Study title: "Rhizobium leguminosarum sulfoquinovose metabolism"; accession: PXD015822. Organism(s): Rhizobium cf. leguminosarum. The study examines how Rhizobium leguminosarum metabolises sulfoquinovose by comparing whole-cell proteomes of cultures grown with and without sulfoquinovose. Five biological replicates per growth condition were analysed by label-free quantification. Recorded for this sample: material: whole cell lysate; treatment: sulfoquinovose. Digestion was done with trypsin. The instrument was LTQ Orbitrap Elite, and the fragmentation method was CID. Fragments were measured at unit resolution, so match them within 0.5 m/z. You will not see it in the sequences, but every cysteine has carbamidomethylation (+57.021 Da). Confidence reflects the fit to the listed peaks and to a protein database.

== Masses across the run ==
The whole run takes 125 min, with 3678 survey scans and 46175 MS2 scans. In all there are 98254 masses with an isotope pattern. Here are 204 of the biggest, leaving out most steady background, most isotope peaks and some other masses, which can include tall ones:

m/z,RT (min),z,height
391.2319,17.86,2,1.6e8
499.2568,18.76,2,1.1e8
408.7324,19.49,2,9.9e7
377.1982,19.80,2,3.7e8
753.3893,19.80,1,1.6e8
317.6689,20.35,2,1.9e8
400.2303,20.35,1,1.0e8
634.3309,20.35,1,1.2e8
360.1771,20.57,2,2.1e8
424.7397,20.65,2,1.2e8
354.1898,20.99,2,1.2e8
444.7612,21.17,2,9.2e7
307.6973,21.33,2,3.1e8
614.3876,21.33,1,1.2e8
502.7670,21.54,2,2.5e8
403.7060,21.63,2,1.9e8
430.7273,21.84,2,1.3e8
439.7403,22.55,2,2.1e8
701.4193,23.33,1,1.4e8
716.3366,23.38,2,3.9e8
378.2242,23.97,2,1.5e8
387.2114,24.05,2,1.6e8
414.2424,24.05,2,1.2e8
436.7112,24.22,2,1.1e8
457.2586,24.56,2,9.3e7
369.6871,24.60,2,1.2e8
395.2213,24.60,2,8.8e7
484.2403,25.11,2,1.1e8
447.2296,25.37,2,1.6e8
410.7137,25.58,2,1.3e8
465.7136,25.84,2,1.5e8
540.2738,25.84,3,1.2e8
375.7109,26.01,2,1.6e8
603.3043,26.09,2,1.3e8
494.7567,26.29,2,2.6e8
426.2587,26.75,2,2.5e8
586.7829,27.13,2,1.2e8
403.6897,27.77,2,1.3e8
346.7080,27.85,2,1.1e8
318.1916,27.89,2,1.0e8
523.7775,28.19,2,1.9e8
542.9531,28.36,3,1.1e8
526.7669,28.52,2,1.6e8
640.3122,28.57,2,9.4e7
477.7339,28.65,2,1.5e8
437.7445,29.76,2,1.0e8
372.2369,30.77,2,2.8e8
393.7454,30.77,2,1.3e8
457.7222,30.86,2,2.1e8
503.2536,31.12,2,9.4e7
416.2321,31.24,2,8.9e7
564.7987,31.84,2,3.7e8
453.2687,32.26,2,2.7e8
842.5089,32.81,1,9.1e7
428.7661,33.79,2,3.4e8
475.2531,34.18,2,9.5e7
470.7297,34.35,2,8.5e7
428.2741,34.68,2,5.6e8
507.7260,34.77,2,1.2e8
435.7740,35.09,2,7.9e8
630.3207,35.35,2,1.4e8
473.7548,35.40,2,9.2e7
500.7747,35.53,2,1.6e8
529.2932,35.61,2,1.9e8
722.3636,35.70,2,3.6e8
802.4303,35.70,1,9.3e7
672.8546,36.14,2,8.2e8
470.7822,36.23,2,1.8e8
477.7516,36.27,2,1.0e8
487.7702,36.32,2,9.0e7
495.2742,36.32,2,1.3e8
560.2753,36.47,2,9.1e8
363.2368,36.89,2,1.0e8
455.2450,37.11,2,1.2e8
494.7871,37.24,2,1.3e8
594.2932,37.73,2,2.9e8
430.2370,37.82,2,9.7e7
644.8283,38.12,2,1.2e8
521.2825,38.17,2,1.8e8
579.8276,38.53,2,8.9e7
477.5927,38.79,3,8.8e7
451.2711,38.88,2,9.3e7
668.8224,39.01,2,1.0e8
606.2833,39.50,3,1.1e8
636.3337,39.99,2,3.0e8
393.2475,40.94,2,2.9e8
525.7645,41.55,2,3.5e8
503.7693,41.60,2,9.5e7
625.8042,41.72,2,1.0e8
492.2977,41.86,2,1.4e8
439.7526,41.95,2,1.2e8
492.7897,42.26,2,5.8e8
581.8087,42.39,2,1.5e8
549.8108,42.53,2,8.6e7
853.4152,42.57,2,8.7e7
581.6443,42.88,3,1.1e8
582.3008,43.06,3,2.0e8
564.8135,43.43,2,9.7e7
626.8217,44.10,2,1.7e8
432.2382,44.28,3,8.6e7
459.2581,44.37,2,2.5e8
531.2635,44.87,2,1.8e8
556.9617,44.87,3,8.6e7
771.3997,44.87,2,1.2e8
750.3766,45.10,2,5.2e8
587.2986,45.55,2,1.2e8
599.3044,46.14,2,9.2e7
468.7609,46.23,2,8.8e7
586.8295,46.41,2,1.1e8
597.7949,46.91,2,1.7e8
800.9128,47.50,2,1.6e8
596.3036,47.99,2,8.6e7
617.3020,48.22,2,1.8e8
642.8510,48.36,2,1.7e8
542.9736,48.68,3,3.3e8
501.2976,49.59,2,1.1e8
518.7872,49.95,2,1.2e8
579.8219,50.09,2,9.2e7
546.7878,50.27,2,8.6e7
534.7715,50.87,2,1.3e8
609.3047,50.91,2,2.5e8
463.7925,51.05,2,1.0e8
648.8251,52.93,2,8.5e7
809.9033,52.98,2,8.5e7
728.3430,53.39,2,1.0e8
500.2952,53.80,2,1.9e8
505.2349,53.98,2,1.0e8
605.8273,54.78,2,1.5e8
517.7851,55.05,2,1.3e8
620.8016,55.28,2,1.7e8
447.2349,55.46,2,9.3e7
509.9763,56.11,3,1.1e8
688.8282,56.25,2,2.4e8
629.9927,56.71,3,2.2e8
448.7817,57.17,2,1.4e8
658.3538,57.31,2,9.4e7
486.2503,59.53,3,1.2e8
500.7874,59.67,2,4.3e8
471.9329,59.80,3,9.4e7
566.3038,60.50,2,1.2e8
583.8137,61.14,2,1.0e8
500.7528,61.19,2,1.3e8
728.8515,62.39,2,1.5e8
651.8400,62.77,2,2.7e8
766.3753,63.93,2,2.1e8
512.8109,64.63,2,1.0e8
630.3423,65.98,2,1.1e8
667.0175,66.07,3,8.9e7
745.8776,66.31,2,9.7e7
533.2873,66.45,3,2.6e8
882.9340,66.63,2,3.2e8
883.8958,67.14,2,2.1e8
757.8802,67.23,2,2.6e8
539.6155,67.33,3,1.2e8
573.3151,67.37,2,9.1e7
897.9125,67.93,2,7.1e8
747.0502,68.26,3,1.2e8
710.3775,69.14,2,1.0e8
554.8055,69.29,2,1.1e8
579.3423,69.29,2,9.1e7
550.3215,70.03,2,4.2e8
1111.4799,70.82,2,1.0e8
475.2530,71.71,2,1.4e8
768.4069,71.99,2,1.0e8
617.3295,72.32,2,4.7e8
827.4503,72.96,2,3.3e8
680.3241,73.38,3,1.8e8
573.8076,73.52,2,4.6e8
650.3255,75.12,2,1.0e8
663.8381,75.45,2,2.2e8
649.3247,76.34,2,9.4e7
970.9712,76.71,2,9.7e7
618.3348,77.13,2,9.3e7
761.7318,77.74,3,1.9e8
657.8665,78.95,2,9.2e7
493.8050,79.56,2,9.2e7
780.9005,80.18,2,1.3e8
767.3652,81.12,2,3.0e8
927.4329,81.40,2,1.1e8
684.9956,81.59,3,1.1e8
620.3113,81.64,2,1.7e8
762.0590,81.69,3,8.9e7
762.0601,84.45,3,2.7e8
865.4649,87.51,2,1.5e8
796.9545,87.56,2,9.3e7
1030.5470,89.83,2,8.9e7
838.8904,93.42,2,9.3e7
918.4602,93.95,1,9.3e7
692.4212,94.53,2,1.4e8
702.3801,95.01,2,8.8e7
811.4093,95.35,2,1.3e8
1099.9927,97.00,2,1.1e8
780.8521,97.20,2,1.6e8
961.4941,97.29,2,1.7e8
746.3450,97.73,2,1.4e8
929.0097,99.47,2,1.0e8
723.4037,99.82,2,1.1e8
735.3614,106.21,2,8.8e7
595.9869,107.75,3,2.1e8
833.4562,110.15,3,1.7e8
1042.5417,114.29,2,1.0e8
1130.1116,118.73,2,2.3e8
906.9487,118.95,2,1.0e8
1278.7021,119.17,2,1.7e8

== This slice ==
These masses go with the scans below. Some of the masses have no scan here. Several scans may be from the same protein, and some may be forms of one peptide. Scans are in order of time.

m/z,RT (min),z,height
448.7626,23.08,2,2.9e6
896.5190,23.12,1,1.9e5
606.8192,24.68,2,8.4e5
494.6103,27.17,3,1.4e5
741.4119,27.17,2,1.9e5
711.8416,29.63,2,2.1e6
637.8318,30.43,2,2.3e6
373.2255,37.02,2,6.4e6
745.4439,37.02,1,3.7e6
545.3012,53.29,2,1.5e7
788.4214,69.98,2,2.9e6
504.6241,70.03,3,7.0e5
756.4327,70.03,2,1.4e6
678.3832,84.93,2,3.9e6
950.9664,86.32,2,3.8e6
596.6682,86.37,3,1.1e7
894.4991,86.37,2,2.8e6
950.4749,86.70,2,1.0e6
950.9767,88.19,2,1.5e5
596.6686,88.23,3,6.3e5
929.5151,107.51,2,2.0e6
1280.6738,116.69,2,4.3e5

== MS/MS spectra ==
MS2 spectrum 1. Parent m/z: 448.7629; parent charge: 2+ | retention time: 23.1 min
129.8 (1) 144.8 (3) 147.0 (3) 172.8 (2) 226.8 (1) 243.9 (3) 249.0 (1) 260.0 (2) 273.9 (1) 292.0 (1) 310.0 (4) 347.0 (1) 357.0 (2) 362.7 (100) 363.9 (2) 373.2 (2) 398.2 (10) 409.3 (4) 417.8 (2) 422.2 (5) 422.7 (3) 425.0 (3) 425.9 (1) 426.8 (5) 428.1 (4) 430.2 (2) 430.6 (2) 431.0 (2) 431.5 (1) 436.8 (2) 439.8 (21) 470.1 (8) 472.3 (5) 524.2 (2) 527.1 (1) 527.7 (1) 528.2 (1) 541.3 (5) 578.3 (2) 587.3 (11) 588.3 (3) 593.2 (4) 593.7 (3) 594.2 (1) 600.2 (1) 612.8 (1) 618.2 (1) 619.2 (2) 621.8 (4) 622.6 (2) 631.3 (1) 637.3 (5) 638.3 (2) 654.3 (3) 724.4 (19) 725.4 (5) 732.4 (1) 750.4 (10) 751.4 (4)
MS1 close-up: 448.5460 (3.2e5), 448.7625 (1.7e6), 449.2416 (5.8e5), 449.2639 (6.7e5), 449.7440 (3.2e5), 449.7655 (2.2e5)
Suggested sequence: TAHDVLLK
Confidence in the match: 0.99
Source protein: HTH-type transcriptional regulator TtuA (A4A59_29740, A0A154IBD8, Rhizobium leguminosarum)
Explained peaks:
- y1+, 147.0
- y2+, 260.0
- b3+, 310.0
- y6++, 362.7
- y7++, 398.2
- b4+, 425.0
- parent-H2O++, 439.8
- y4+, 472.3
- b5+, 524.2
- y5+, 587.3
- y5+ 13C, 588.3
- b6+, 637.3
- b6+ 13C, 638.3
- y6+, 724.4
- y6+ 13C, 725.4
- b7+, 750.4
- b7+ 13C, 751.4

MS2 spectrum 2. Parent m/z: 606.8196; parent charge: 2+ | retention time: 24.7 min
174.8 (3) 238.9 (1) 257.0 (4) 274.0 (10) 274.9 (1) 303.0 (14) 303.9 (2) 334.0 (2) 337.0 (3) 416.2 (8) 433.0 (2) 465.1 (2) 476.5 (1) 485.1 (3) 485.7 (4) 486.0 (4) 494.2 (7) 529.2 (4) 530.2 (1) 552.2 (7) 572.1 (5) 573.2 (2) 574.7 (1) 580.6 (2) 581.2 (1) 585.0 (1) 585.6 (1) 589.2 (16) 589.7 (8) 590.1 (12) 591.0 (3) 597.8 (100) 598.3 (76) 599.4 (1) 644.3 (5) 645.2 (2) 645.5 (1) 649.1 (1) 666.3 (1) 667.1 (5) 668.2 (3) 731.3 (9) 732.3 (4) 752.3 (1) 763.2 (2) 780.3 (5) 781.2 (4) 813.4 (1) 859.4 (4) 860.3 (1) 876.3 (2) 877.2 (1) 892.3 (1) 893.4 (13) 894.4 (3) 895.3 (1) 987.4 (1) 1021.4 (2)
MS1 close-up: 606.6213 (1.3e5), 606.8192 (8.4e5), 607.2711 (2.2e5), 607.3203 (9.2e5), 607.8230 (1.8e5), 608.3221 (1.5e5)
Suggested sequence: QPQQSDLIQR
Confidence in the match: 0.99
Source protein: HTH-type transcriptional regulator TtuA (A4A59_29740, A0A154IBD8, Rhizobium leguminosarum)
Explained peaks:
- y2+, 303.0
- b3-NH3+, 337.0
- y3+, 416.2
- b4-NH3+, 465.1
- y8++, 494.2
- y4+, 529.2
- y4+ 13C, 530.2
- b5-NH3+, 552.2
- parent-H2O++, 597.8
- y5+, 644.3
- y5+ 13C, 645.2
- b6-NH3+, 667.1
- y6+, 731.3
- y6+ 13C, 732.3
- b7-NH3+, 780.3
- y7+, 859.4
- y7+ 13C, 860.3
- b8-NH3+, 893.4
- b8-NH3+ 13C, 894.4
- b9-NH3+, 1021.4

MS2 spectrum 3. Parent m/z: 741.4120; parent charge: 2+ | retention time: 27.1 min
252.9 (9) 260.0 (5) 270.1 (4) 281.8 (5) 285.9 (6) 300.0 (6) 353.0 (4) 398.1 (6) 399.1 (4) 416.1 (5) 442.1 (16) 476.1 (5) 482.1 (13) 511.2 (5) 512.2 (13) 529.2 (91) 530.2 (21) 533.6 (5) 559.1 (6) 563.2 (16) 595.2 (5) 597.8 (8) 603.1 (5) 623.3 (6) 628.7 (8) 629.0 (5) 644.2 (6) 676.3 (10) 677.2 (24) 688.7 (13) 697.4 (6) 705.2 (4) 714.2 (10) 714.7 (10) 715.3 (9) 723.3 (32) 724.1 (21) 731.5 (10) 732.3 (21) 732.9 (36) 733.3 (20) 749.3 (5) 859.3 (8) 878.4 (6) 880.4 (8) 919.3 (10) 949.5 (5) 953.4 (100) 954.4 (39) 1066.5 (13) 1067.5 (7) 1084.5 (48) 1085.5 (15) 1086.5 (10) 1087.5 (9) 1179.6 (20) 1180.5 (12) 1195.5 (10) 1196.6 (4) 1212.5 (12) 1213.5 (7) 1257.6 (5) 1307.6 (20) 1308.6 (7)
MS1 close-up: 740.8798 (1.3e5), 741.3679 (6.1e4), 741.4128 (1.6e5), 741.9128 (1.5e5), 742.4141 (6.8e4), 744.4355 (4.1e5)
Against scan 2, this peptide measures about 269.18 Da heavier. Shared peaks include that scan's y3+, y4+, y5+, y6+ and y7+.
Suggested sequence: LRQPQQSDLIQR
Confidence in the match: 0.99
Source protein: HTH-type transcriptional regulator TtuA (A4A59_29740, A0A154IBD8, Rhizobium leguminosarum)
Explained peaks:
- b2+, 270.1
- y3+, 416.1
- y4-H2O+, 511.2
- y4-NH3+, 512.2
- y4+, 529.2
- y4+ 13C, 530.2
- a5+, 595.2
- b5+, 623.3
- y5+, 644.2
- y6-NH3+, 714.2
- y6+, 731.5
- parent-H2O++, 732.3
- y7+, 859.3
- b8+, 953.4
- b8+ 13C, 954.4
- b9+, 1066.5
- y9+, 1084.5
- y9+ 13C, 1085.5
- b10+, 1179.6
- b10+ 13C, 1180.5
- y10-NH3+, 1195.5
- y10-NH3+ 13C, 1196.6
- y10+, 1212.5
- y10+ 13C, 1213.5
- b11+, 1307.6
- b11+ 13C, 1308.6

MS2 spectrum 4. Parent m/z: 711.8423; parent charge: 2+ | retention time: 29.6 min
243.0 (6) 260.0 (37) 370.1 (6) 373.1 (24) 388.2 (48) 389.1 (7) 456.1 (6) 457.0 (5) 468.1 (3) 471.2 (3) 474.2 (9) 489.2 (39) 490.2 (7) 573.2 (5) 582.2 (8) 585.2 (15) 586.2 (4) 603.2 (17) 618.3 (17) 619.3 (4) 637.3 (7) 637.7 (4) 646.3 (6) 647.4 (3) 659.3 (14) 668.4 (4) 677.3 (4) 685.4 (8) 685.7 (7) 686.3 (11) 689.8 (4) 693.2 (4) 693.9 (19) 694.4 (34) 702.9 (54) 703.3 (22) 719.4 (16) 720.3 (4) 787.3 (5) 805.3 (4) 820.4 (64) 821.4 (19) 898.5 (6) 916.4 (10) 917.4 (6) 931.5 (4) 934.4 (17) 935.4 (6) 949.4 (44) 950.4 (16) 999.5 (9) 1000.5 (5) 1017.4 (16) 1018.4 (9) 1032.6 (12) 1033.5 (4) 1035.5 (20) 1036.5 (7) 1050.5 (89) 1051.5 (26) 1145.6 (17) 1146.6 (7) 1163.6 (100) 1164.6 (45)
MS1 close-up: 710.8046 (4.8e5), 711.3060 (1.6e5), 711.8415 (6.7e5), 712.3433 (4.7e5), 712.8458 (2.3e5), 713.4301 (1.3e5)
Suggested sequence: MQLTETTETPSGK
Confidence in the match: 0.99
Source protein: HTH-type transcriptional regulator TtuA (A4A59_29740, A0A154IBD8, Rhizobium leguminosarum)
Explained peaks:
- b2-NH3+, 243.0
- b2+, 260.0
- y4-H2O+, 370.1
- b3+, 373.1
- y4+, 388.2
- y4+ 13C, 389.1
- b4-H2O+, 456.1
- y5-H2O+, 471.2
- b4+, 474.2
- y5+, 489.2
- y5+ 13C, 490.2
- y11++, 582.2
- b5-H2O+, 585.2
- b5+, 603.2
- y6+, 618.3
- y6+ 13C, 619.3
- y12++, 646.3
- b6-H2O+, 686.3
- parent-H2O++, 702.9
- y7+, 719.4
- y7+ 13C, 720.3
- b7-H2O+, 787.3
- b7+, 805.3
- y8+, 820.4
- y8+ 13C, 821.4
- b8-H2O+, 916.4
- y9-H2O+, 931.5
- b8+, 934.4
- b8+ 13C, 935.4
- y9+, 949.4
- y9+ 13C, 950.4
- b9-H2O+, 1017.4
- b9+, 1035.5
- b9+ 13C, 1036.5
- y10+, 1050.5
- y10+ 13C, 1051.5
- y11-H2O+, 1145.6
- y11-H2O+ 13C, 1146.6
- y11+, 1163.6
- y11+ 13C, 1164.6

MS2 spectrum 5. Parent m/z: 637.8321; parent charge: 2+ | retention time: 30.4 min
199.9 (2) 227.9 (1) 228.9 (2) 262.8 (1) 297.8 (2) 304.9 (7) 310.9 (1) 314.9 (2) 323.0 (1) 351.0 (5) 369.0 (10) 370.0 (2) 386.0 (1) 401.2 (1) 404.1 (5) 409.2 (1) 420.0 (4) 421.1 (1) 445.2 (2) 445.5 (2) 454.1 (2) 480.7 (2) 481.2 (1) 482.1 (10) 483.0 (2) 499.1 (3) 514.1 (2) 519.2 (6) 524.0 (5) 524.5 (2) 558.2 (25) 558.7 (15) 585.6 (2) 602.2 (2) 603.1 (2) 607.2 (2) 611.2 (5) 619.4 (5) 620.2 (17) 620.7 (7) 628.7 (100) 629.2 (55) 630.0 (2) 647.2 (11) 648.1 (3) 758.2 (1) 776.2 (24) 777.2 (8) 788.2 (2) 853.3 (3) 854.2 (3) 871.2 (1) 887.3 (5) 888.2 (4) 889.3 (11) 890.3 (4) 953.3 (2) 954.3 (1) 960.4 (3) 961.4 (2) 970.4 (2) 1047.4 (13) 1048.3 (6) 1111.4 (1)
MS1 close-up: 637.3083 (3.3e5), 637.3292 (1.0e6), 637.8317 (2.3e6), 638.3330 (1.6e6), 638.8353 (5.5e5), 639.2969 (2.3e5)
Suggested sequence: QVSALEQDVGTK
Confidence in the match: 0.99
Source protein: HTH-type transcriptional regulator TtuA (A4A59_29740, A0A154IBD8, Rhizobium leguminosarum)
Explained peaks:
- a2+, 199.9
- y3+, 304.9
- b4-NH3+, 369.0
- b4-NH3+ 13C, 370.0
- y4+, 404.1
- b5-NH3+, 482.1
- b5-NH3+ 13C, 483.0
- b5+, 499.1
- y5+, 519.2
- b6-NH3+, 611.2
- parent-H2O++, 628.7
- y6+, 647.2
- y6+ 13C, 648.1
- y7+, 776.2
- y7+ 13C, 777.2
- b8-H2O+, 853.3
- b8-NH3+, 854.2
- y8+, 889.3
- y8+ 13C, 890.3
- b9-NH3+, 953.3
- b9-NH3+ 13C, 954.3
- y9+, 960.4
- y9+ 13C, 961.4
- b9+, 970.4
- y10+, 1047.4
- y10+ 13C, 1048.3

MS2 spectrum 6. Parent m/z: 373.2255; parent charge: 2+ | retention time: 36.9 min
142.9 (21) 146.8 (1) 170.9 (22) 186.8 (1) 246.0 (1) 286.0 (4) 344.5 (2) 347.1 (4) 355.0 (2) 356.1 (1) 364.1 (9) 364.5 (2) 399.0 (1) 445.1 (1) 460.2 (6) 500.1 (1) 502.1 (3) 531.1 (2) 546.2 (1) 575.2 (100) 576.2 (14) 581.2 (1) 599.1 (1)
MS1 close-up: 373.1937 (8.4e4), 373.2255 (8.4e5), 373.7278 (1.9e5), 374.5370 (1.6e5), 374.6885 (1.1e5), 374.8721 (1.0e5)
Suggested sequence: GLDLTVK
Confidence in the match: 0.95
Source protein: a variant or close relative of ABC transporter ATP-binding protein (sufC, A0A179BTD0, Rhizobium leguminosarum)
Explained peaks:
- a2+, 142.9
- b2+, 170.9
- b3+, 286.0
- y3+, 347.1
- parent-H2O++, 364.1
- b4+, 399.0
- y4+, 460.2
- b5+, 500.1
- y5+, 575.2
- y5+ 13C, 576.2

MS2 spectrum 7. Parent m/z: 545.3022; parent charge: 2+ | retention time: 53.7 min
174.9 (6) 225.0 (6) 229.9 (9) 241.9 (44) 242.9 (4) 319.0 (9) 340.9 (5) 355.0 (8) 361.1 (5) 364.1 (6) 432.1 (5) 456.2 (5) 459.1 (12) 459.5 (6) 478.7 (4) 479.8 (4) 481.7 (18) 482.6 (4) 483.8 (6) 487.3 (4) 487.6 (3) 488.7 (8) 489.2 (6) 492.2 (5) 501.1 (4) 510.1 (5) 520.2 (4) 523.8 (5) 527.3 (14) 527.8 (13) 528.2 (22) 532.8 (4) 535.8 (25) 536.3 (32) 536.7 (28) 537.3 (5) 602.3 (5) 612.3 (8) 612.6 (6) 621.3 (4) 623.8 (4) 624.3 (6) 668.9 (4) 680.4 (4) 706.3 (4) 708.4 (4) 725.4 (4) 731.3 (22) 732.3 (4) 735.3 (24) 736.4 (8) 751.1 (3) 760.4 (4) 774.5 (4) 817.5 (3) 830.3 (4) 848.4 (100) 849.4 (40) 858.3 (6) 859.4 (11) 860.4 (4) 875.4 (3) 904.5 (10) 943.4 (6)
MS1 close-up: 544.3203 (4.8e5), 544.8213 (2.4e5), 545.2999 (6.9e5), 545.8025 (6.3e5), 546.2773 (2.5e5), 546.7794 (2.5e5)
Suggested sequence: LQINTEMLK
Confidence in the match: 0.99
Source protein: ABC transporter ATP-binding protein (sufC, A0A179BTD0, Rhizobium leguminosarum)
Explained peaks:
- b2-NH3+, 225.0
- b2+, 241.9
- b3+, 355.0
- y8++, 488.7
- y4+, 520.2
- parent-H2O++, 536.3
- y5+, 621.3
- y6+, 735.3
- y6+ 13C, 736.4
- y7+, 848.4
- y7+ 13C, 849.4
- b8+, 943.4

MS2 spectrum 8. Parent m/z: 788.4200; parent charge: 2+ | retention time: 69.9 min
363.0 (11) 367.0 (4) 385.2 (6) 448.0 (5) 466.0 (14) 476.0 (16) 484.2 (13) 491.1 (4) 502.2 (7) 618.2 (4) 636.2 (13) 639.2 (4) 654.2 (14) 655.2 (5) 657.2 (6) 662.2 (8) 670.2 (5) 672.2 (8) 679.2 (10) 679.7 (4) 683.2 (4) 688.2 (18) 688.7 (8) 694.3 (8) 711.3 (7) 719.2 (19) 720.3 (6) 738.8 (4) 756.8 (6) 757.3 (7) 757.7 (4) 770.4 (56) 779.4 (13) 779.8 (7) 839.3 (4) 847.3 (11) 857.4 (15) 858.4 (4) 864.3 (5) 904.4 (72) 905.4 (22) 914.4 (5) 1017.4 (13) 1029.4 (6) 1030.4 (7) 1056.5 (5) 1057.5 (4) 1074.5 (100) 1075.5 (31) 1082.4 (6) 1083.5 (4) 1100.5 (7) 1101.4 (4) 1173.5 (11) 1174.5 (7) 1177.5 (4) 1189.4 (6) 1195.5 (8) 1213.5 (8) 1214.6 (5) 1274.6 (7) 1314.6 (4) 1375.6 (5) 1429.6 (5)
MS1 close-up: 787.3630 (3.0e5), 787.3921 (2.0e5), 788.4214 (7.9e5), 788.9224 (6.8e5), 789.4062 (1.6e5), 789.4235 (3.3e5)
Suggested sequence: VTTTVGLGQGWLTDK
Confidence in the match: 0.99
Source protein: HTH-type transcriptional regulator TtuA (A4A59_29740, A0A154IBD8, Rhizobium leguminosarum)
Explained peaks:
- y3+, 363.0
- b4-H2O+, 385.2
- y4+, 476.0
- b5-H2O+, 484.2
- b5+, 502.2
- b7-H2O+, 654.2
- b7-H2O+ 13C, 655.2
- y5+, 662.2
- b7+, 672.2
- y13-H2O++, 679.2
- y13++, 688.2
- b8-H2O+, 711.3
- y6+, 719.2
- y6+ 13C, 720.3
- y14++, 738.8
- parent-H2O++, 779.4
- b9-H2O+, 839.3
- y7+, 847.3
- b9+, 857.4
- b9+ 13C, 858.4
- y8+, 904.4
- y8+ 13C, 905.4
- b10+, 914.4
- y9+, 1017.4
- y10-H2O+, 1056.5
- y10-H2O+ 13C, 1057.5
- y10+, 1074.5
- y10+ 13C, 1075.5
- b11-H2O+, 1082.4
- b11+, 1100.5
- b11+ 13C, 1101.4
- y11+, 1173.5
- y11+ 13C, 1174.5
- b12-H2O+, 1195.5
- b12+, 1213.5
- b12+ 13C, 1214.6
- y12+, 1274.6
- b13+, 1314.6
- y13+, 1375.6
- b14+, 1429.6

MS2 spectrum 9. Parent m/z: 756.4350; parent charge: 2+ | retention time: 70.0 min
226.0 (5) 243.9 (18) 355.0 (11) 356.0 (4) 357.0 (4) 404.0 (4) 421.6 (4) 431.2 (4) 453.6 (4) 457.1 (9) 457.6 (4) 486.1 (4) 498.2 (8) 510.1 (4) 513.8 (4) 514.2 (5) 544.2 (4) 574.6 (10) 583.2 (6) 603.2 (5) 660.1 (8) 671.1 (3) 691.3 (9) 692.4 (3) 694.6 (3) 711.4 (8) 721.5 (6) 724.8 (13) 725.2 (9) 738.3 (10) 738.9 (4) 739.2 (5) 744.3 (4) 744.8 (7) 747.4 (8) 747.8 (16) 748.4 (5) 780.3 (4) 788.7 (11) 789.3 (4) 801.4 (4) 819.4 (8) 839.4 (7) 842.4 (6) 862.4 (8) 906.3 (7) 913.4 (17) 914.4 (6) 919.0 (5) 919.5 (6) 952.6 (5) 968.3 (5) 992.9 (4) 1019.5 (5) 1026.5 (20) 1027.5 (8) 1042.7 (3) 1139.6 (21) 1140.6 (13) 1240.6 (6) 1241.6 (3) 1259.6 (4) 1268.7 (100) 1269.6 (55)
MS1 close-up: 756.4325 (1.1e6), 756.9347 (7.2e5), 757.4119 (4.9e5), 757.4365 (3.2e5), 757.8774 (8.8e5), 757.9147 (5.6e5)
Suggested sequence: RAEILQMALLEPK
Confidence in the match: 0.99
Source protein: ABC transporter ATP-binding protein (sufC, A0A179BTD0, Rhizobium leguminosarum)
Explained peaks:
- y2+, 243.9
- y4+, 486.1
- b5+, 583.2
- b6+, 711.4
- parent-H2O++, 747.4
- y7+, 801.4
- b7+, 842.4
- b8+, 913.4
- b8+ 13C, 914.4
- b9+, 1026.5
- b9+ 13C, 1027.5
- y9+, 1042.7
- b10+, 1139.6
- b10+ 13C, 1140.6
- a11+, 1240.6
- b11+, 1268.7
- b11+ 13C, 1269.6

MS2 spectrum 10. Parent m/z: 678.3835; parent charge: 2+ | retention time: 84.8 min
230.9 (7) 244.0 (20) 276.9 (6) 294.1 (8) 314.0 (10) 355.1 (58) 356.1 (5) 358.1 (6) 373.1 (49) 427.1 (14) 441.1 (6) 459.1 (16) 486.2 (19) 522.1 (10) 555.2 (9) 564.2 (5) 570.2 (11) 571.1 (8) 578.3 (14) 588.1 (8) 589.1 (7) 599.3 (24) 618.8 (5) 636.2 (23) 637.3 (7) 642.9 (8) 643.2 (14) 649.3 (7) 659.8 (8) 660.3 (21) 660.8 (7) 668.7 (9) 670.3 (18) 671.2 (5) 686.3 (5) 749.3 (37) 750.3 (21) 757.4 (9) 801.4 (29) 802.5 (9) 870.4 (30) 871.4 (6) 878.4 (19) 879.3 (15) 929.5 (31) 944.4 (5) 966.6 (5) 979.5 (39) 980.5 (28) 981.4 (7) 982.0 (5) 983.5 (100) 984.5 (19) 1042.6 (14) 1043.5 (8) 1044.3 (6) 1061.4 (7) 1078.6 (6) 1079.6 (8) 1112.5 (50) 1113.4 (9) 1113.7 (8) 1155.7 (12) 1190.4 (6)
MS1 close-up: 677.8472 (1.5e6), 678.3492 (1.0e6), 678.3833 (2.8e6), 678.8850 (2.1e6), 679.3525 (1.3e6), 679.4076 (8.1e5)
Against scan 9, the neutral mass is about 156.10 Da lighter. The peaks in common include scan 9's y2+, y4+, y7+ and y9+. Moved by the same mass: scan 9's b5+ to 427.1 (b4+ here), b6+ to 555.2 (b5+ here), b7+ to 686.3 (b6+ here), b8+ to 757.4 (b7+ here), b9+ to 870.4 (b8+ here).
Suggested sequence: AEILQMALLEPK
Confidence in the match: 0.99
Source protein: ABC transporter ATP-binding protein (sufC, A0A179BTD0, Rhizobium leguminosarum)
Explained peaks:
- y2+, 244.0
- b3+, 314.0
- y3-H2O+, 355.1
- y3+, 373.1
- b4+, 427.1
- y4+, 486.2
- b5+, 555.2
- y10++, 578.3
- y5+, 599.3
- y11++, 642.9
- y6+, 670.3
- y6+ 13C, 671.2
- b6+, 686.3
- b7+, 757.4
- y7+, 801.4
- y7+ 13C, 802.5
- b8+, 870.4
- b8+ 13C, 871.4
- y8+, 929.5
- b9-NH3+, 966.6
- b9+, 983.5
- b9+ 13C, 984.5
- y9+, 1042.6
- y9+ 13C, 1043.5
- b10+, 1112.5
- b10+ 13C, 1113.4
- y10+, 1155.7

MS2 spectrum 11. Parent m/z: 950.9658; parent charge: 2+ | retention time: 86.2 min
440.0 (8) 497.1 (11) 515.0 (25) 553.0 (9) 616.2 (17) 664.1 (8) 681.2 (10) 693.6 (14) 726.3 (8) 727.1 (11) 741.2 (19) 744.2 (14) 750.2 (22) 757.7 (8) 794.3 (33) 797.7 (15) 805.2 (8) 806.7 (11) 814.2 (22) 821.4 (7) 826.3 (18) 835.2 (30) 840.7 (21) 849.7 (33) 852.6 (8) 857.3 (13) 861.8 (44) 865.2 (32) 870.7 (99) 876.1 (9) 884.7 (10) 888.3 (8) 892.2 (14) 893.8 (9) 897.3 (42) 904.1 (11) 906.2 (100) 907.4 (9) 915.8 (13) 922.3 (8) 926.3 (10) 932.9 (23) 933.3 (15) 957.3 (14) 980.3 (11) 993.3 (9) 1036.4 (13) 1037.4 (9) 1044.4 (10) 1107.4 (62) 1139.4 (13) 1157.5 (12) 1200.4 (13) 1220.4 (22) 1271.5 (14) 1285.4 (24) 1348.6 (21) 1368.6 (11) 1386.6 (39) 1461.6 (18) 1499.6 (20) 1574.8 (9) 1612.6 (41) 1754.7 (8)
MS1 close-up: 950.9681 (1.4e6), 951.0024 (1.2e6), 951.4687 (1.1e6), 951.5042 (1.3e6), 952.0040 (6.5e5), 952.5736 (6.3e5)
Suggested sequence: TLAHELEAN(deam)GYADIIGAAA
Confidence in the match: 0.95
Source protein: ABC transporter ATP-binding protein (sufC, A0A179BTD0, Rhizobium leguminosarum)
Explained peaks:
- y6-H2O+, 497.1
- b7+, 794.3
- b8+, 865.2
- b17++, 870.7
- b18++, 906.2
- b9+, 980.3
- y11+, 1036.4
- b10+, 1037.4
- y12+, 1107.4
- b11+, 1200.4
- b12+, 1271.5
- b13-H2O+, 1368.6
- b13+, 1386.6
- b14+, 1499.6
- b15+, 1612.6

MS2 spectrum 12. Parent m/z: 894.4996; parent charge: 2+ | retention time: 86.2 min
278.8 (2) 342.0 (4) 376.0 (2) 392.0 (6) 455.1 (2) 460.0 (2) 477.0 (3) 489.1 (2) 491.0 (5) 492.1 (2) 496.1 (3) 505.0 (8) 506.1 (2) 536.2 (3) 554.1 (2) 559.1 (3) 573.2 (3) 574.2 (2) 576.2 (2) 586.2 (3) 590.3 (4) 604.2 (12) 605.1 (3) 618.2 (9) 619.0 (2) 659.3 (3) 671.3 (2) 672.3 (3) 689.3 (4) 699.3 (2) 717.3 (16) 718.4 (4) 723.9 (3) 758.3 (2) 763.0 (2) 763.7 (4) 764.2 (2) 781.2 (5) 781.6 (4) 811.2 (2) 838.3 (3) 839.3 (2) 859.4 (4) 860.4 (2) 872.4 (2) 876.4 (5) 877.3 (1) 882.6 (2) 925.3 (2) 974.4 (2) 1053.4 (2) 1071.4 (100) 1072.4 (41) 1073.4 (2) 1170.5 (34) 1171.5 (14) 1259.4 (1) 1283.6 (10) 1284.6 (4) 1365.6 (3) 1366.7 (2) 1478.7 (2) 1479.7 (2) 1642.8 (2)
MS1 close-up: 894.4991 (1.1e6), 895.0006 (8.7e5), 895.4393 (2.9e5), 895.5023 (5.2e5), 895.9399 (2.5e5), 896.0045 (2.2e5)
Suggested sequence: LLDYIVPDTVHVLYK
Confidence in the match: 0.99
Source protein: ABC transporter ATP-binding protein (sufC, A0A179BTD0, Rhizobium leguminosarum)
Explained peaks:
- b3+, 342.0
- b4+, 505.0
- b4+ 13C, 506.1
- y9++, 536.2
- a5+, 590.3
- b5+, 618.2
- b5+ 13C, 619.0
- y5+, 659.3
- a6+, 689.3
- b6-H2O+, 699.3
- b6+, 717.3
- b6+ 13C, 718.4
- y12++, 723.9
- y7+, 859.4
- y7+ 13C, 860.4
- y8+, 974.4
- y9-H2O+, 1053.4
- y9+, 1071.4
- y9+ 13C, 1072.4
- y10+, 1170.5
- y10+ 13C, 1171.5
- y11+, 1283.6
- y11+ 13C, 1284.6
- b12+, 1365.6
- b12+ 13C, 1366.7
- b13+, 1478.7
- b13+ 13C, 1479.7

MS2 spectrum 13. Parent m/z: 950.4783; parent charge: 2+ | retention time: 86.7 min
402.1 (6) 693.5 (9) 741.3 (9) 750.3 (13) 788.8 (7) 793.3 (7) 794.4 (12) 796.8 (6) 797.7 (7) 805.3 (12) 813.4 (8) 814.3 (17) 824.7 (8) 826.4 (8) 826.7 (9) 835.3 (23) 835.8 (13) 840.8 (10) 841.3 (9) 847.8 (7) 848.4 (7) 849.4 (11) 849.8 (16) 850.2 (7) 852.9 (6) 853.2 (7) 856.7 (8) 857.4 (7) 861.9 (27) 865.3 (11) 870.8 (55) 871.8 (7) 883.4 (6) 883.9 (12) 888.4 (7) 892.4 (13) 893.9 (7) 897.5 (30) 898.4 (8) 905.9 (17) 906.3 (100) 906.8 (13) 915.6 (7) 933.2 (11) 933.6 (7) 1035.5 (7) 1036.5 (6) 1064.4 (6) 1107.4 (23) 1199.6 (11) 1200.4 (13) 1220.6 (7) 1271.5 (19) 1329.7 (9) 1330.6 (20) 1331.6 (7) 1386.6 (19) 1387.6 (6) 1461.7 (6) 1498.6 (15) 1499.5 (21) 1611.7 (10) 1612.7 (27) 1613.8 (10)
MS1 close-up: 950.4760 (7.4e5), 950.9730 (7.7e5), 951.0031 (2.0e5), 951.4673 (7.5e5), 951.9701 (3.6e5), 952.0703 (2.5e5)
Compared with scan 11, this peptide measures about 0.97 Da lighter. The peaks in common include that scan's b7+, b8+, b17++ and b18++.
Suggested sequence: TLAHELEANGYADIIGAAA
Confidence in the match: 0.90
Source protein: ABC transporter ATP-binding protein (sufC, A0A179BTD0, Rhizobium leguminosarum)
Explained peaks:
- y5+, 402.1
- b13++, 693.5
- b7+, 794.4
- b8-NH3+, 848.4
- b8+, 865.3
- b17++, 870.8
- b18++, 906.3
- y11+, 1035.5
- b11+, 1199.6
- y14-H2O+, 1330.6
- b14+, 1498.6
- b15+, 1611.7

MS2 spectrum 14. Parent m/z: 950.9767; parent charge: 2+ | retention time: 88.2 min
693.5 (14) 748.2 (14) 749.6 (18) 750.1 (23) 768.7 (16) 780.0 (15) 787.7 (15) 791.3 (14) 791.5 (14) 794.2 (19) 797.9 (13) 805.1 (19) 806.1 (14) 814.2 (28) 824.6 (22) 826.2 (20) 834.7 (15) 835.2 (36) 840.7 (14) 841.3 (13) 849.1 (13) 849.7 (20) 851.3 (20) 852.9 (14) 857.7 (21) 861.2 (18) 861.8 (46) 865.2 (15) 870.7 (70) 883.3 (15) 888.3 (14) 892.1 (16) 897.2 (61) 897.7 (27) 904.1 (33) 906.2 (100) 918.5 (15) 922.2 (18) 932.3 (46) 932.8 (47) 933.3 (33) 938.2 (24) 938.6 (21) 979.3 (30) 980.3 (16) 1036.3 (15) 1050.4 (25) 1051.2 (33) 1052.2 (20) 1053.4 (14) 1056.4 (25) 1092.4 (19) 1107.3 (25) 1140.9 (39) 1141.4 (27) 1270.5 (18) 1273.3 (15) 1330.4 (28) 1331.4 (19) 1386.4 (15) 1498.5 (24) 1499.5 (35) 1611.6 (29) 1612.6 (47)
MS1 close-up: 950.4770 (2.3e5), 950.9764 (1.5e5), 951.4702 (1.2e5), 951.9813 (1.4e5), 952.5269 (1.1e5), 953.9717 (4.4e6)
Suggested sequence: TLAHELEANGYADIIGAAA via the M+1 peak
Confidence in the match: 0.95
Source protein: ABC transporter ATP-binding protein (sufC, A0A179BTD0, Rhizobium leguminosarum)
Explained peaks:
- b7+, 794.2
- b8+, 865.2
- b9+, 979.3
- b9+ 13C, 980.3
- b10+, 1036.3
- b12+, 1270.5
- b14+, 1498.5
- b15+, 1611.6

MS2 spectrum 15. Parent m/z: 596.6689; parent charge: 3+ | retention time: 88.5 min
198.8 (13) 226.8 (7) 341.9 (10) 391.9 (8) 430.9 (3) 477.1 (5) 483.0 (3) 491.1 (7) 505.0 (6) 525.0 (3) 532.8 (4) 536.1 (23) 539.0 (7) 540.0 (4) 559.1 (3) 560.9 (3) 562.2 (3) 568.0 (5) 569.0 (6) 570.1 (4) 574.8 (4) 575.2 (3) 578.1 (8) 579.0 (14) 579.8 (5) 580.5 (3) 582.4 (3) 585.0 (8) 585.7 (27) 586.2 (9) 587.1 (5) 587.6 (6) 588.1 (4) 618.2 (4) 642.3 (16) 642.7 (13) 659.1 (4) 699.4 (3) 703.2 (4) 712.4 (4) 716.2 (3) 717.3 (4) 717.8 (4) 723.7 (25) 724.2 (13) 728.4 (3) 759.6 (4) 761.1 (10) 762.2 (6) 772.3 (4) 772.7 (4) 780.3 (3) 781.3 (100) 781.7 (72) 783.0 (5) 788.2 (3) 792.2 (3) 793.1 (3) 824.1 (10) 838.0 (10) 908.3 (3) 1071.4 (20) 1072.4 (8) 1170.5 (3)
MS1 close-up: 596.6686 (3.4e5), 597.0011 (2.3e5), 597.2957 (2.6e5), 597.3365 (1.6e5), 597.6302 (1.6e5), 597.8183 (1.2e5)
Same neutral mass as scan 12, at another charge, but 2 min later. The peaks in common include that scan's b4+, b5+, b6+, y5+, y9+, y9++, y10+ and y12++.
Suggested sequence: LLDYIVPDTVHVLYK
Confidence in the match: 0.99
Source protein: ABC transporter ATP-binding protein (sufC, A0A179BTD0, Rhizobium leguminosarum)
Explained peaks:
- a2+, 198.8
- b2+, 226.8
- b3+, 341.9
- b4+, 505.0
- y9++, 536.1
- y10++, 585.7
- b5+, 618.2
- y11++, 642.3
- y5+, 659.1
- b6+, 717.3
- y12++, 723.7
- y13++, 781.3
- y14++, 838.0
- y9+, 1071.4
- y9+ 13C, 1072.4
- y10+, 1170.5

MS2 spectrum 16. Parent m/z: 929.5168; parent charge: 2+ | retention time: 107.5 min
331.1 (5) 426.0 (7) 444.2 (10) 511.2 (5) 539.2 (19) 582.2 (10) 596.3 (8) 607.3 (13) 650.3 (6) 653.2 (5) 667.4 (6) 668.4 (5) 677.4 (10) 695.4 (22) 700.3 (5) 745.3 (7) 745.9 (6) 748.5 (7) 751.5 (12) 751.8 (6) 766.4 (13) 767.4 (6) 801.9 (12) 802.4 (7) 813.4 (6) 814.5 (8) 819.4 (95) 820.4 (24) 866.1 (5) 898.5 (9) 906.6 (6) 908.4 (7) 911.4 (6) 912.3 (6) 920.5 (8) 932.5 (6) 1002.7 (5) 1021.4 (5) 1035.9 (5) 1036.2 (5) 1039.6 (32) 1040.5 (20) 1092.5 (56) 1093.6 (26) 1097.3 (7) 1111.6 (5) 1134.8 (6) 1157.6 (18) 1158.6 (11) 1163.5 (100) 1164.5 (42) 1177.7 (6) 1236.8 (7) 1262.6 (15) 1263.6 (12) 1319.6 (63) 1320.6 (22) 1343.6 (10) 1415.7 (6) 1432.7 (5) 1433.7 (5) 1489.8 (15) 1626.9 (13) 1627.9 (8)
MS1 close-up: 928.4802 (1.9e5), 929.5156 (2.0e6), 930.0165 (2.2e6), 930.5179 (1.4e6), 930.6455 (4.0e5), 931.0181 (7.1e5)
Suggested sequence: AALLGIGVACLPDYIVGR
Confidence in the match: 0.99
Source protein: HTH-type transcriptional regulator TtuA (A4A59_29740, A0A154IBD8, Rhizobium leguminosarum)
Explained peaks:
- y3+, 331.1
- y4+, 444.2
- b6+, 539.2
- y10++, 582.2
- b7+, 596.3
- y5+, 607.3
- a8+, 667.4
- b8-H2O+, 677.4
- b8+, 695.4
- y14++, 745.3
- b9-H2O+, 748.5
- b9+, 766.4
- b9+ 13C, 767.4
- y15++, 801.9
- y7-NH3+, 802.4
- y7+, 819.4
- y7+ 13C, 820.4
- a10+, 898.5
- b10-H2O+, 908.4
- parent-H2O++, 920.5
- y8+, 932.5
- b11+, 1039.6
- b11+ 13C, 1040.5
- y9+, 1092.5
- y9+ 13C, 1093.6
- y10+, 1163.5
- y10+ 13C, 1164.5
- y11+, 1262.6
- y11+ 13C, 1263.6
- y12+, 1319.6
- y12+ 13C, 1320.6
- y13-NH3+, 1415.7
- y13+, 1432.7
- y13+ 13C, 1433.7
- y14+, 1489.8
- b16+, 1626.9
- b16+ 13C, 1627.9

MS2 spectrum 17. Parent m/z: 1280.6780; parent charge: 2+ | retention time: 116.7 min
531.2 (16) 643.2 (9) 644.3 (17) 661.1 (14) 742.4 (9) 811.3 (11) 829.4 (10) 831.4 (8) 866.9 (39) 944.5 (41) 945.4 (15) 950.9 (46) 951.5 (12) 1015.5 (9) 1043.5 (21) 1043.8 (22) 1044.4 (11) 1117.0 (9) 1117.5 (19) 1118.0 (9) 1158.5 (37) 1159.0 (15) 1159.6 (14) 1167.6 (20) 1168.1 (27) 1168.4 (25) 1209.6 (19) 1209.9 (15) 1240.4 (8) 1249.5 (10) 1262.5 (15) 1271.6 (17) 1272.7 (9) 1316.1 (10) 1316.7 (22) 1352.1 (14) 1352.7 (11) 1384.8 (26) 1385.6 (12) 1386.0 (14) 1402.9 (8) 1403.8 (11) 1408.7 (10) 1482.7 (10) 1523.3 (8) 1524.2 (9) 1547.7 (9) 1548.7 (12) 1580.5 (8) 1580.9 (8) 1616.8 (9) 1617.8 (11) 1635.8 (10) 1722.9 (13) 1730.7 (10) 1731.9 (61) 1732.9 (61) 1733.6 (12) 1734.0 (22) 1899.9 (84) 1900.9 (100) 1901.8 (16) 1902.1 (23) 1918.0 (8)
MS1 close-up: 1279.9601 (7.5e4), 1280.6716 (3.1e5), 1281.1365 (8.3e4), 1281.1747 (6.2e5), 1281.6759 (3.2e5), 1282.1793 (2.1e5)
Suggested sequence: IITFGEPAPSYLLDVNWLEVAGR
Confidence in the match: 0.99
Source protein: HTH-type transcriptional regulator TtuA (A4A59_29740, A0A154IBD8, Rhizobium leguminosarum)
Explained peaks:
- y5+, 531.2
- b6-H2O+, 643.2
- y6+, 644.3
- b6+, 661.1
- b8-H2O+, 811.3
- b8+, 829.4
- y15++, 866.9
- y8+, 944.5
- y8+ 13C, 945.4
- y17++, 950.9
- y9+, 1043.5
- y20++, 1117.0
- y10+, 1158.5
- y21++, 1167.6
- y12+, 1384.8
- y12+ 13C, 1385.6
- b13+, 1402.9
- y13+, 1547.7
- b15+, 1616.8
- y14-NH3+, 1617.8
- b16+, 1730.7
- y15+, 1731.9
- y15+ 13C, 1732.9
- y17+, 1899.9
- y17+ 13C, 1900.9

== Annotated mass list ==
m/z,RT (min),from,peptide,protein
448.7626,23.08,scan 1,TAHDVLLK,HTH-type transcriptional regulator TtuA (A0A154IBD8)
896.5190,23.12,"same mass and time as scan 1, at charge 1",TAHDVLLK,HTH-type transcriptional regulator TtuA (A0A154IBD8)
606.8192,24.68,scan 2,QPQQSDLIQR,HTH-type transcriptional regulator TtuA (A0A154IBD8)
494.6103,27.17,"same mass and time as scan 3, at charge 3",LRQPQQSDLIQR,HTH-type transcriptional regulator TtuA (A0A154IBD8)
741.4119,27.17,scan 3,LRQPQQSDLIQR,HTH-type transcriptional regulator TtuA (A0A154IBD8)
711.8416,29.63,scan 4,MQLTETTETPSGK,HTH-type transcriptional regulator TtuA (A0A154IBD8)
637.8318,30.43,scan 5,QVSALEQDVGTK,HTH-type transcriptional regulator TtuA (A0A154IBD8)
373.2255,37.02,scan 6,GLDLTVK,a variant or close relative of sufC
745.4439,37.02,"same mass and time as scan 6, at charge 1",GLDLTVK,a variant or close relative of sufC
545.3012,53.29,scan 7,LQINTEMLK,sufC
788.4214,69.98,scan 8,VTTTVGLGQGWLTDK,HTH-type transcriptional regulator TtuA (A0A154IBD8)
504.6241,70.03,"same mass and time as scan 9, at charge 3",RAEILQMALLEPK,sufC
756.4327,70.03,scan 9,RAEILQMALLEPK,sufC
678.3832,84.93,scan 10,AEILQMALLEPK,sufC
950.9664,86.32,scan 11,TLAHELEAN(deam)GYADIIGAAA,sufC
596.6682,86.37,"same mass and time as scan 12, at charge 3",LLDYIVPDTVHVLYK,sufC
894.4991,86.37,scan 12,LLDYIVPDTVHVLYK,sufC
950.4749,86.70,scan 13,TLAHELEANGYADIIGAAA,sufC
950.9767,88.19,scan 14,TLAHELEANGYADIIGAAA via the M+1 peak,sufC
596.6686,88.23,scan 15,LLDYIVPDTVHVLYK,sufC
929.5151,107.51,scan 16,AALLGIGVACLPDYIVGR,HTH-type transcriptional regulator TtuA (A0A154IBD8)
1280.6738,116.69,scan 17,IITFGEPAPSYLLDVNWLEVAGR,HTH-type transcriptional regulator TtuA (A0A154IBD8)

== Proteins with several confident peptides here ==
- Scans 1, 2, 3, 4, 5, 8, 16 and 17: 8 peptides of HTH-type transcriptional regulator TtuA (A4A59_29740, A0A154IBD8, Rhizobium leguminosarum). These scans cover residues 37-48, 69-76, 82-94, 97-111, 146-157, 190-212 and 233-250 of its 298 residues.
- Scans 6, 7, 9, 10, 11, 12, 13, 14 and 15: 6 peptides of ABC transporter ATP-binding protein (sufC, A0A179BTD0, Rhizobium leguminosarum) or of its close relatives.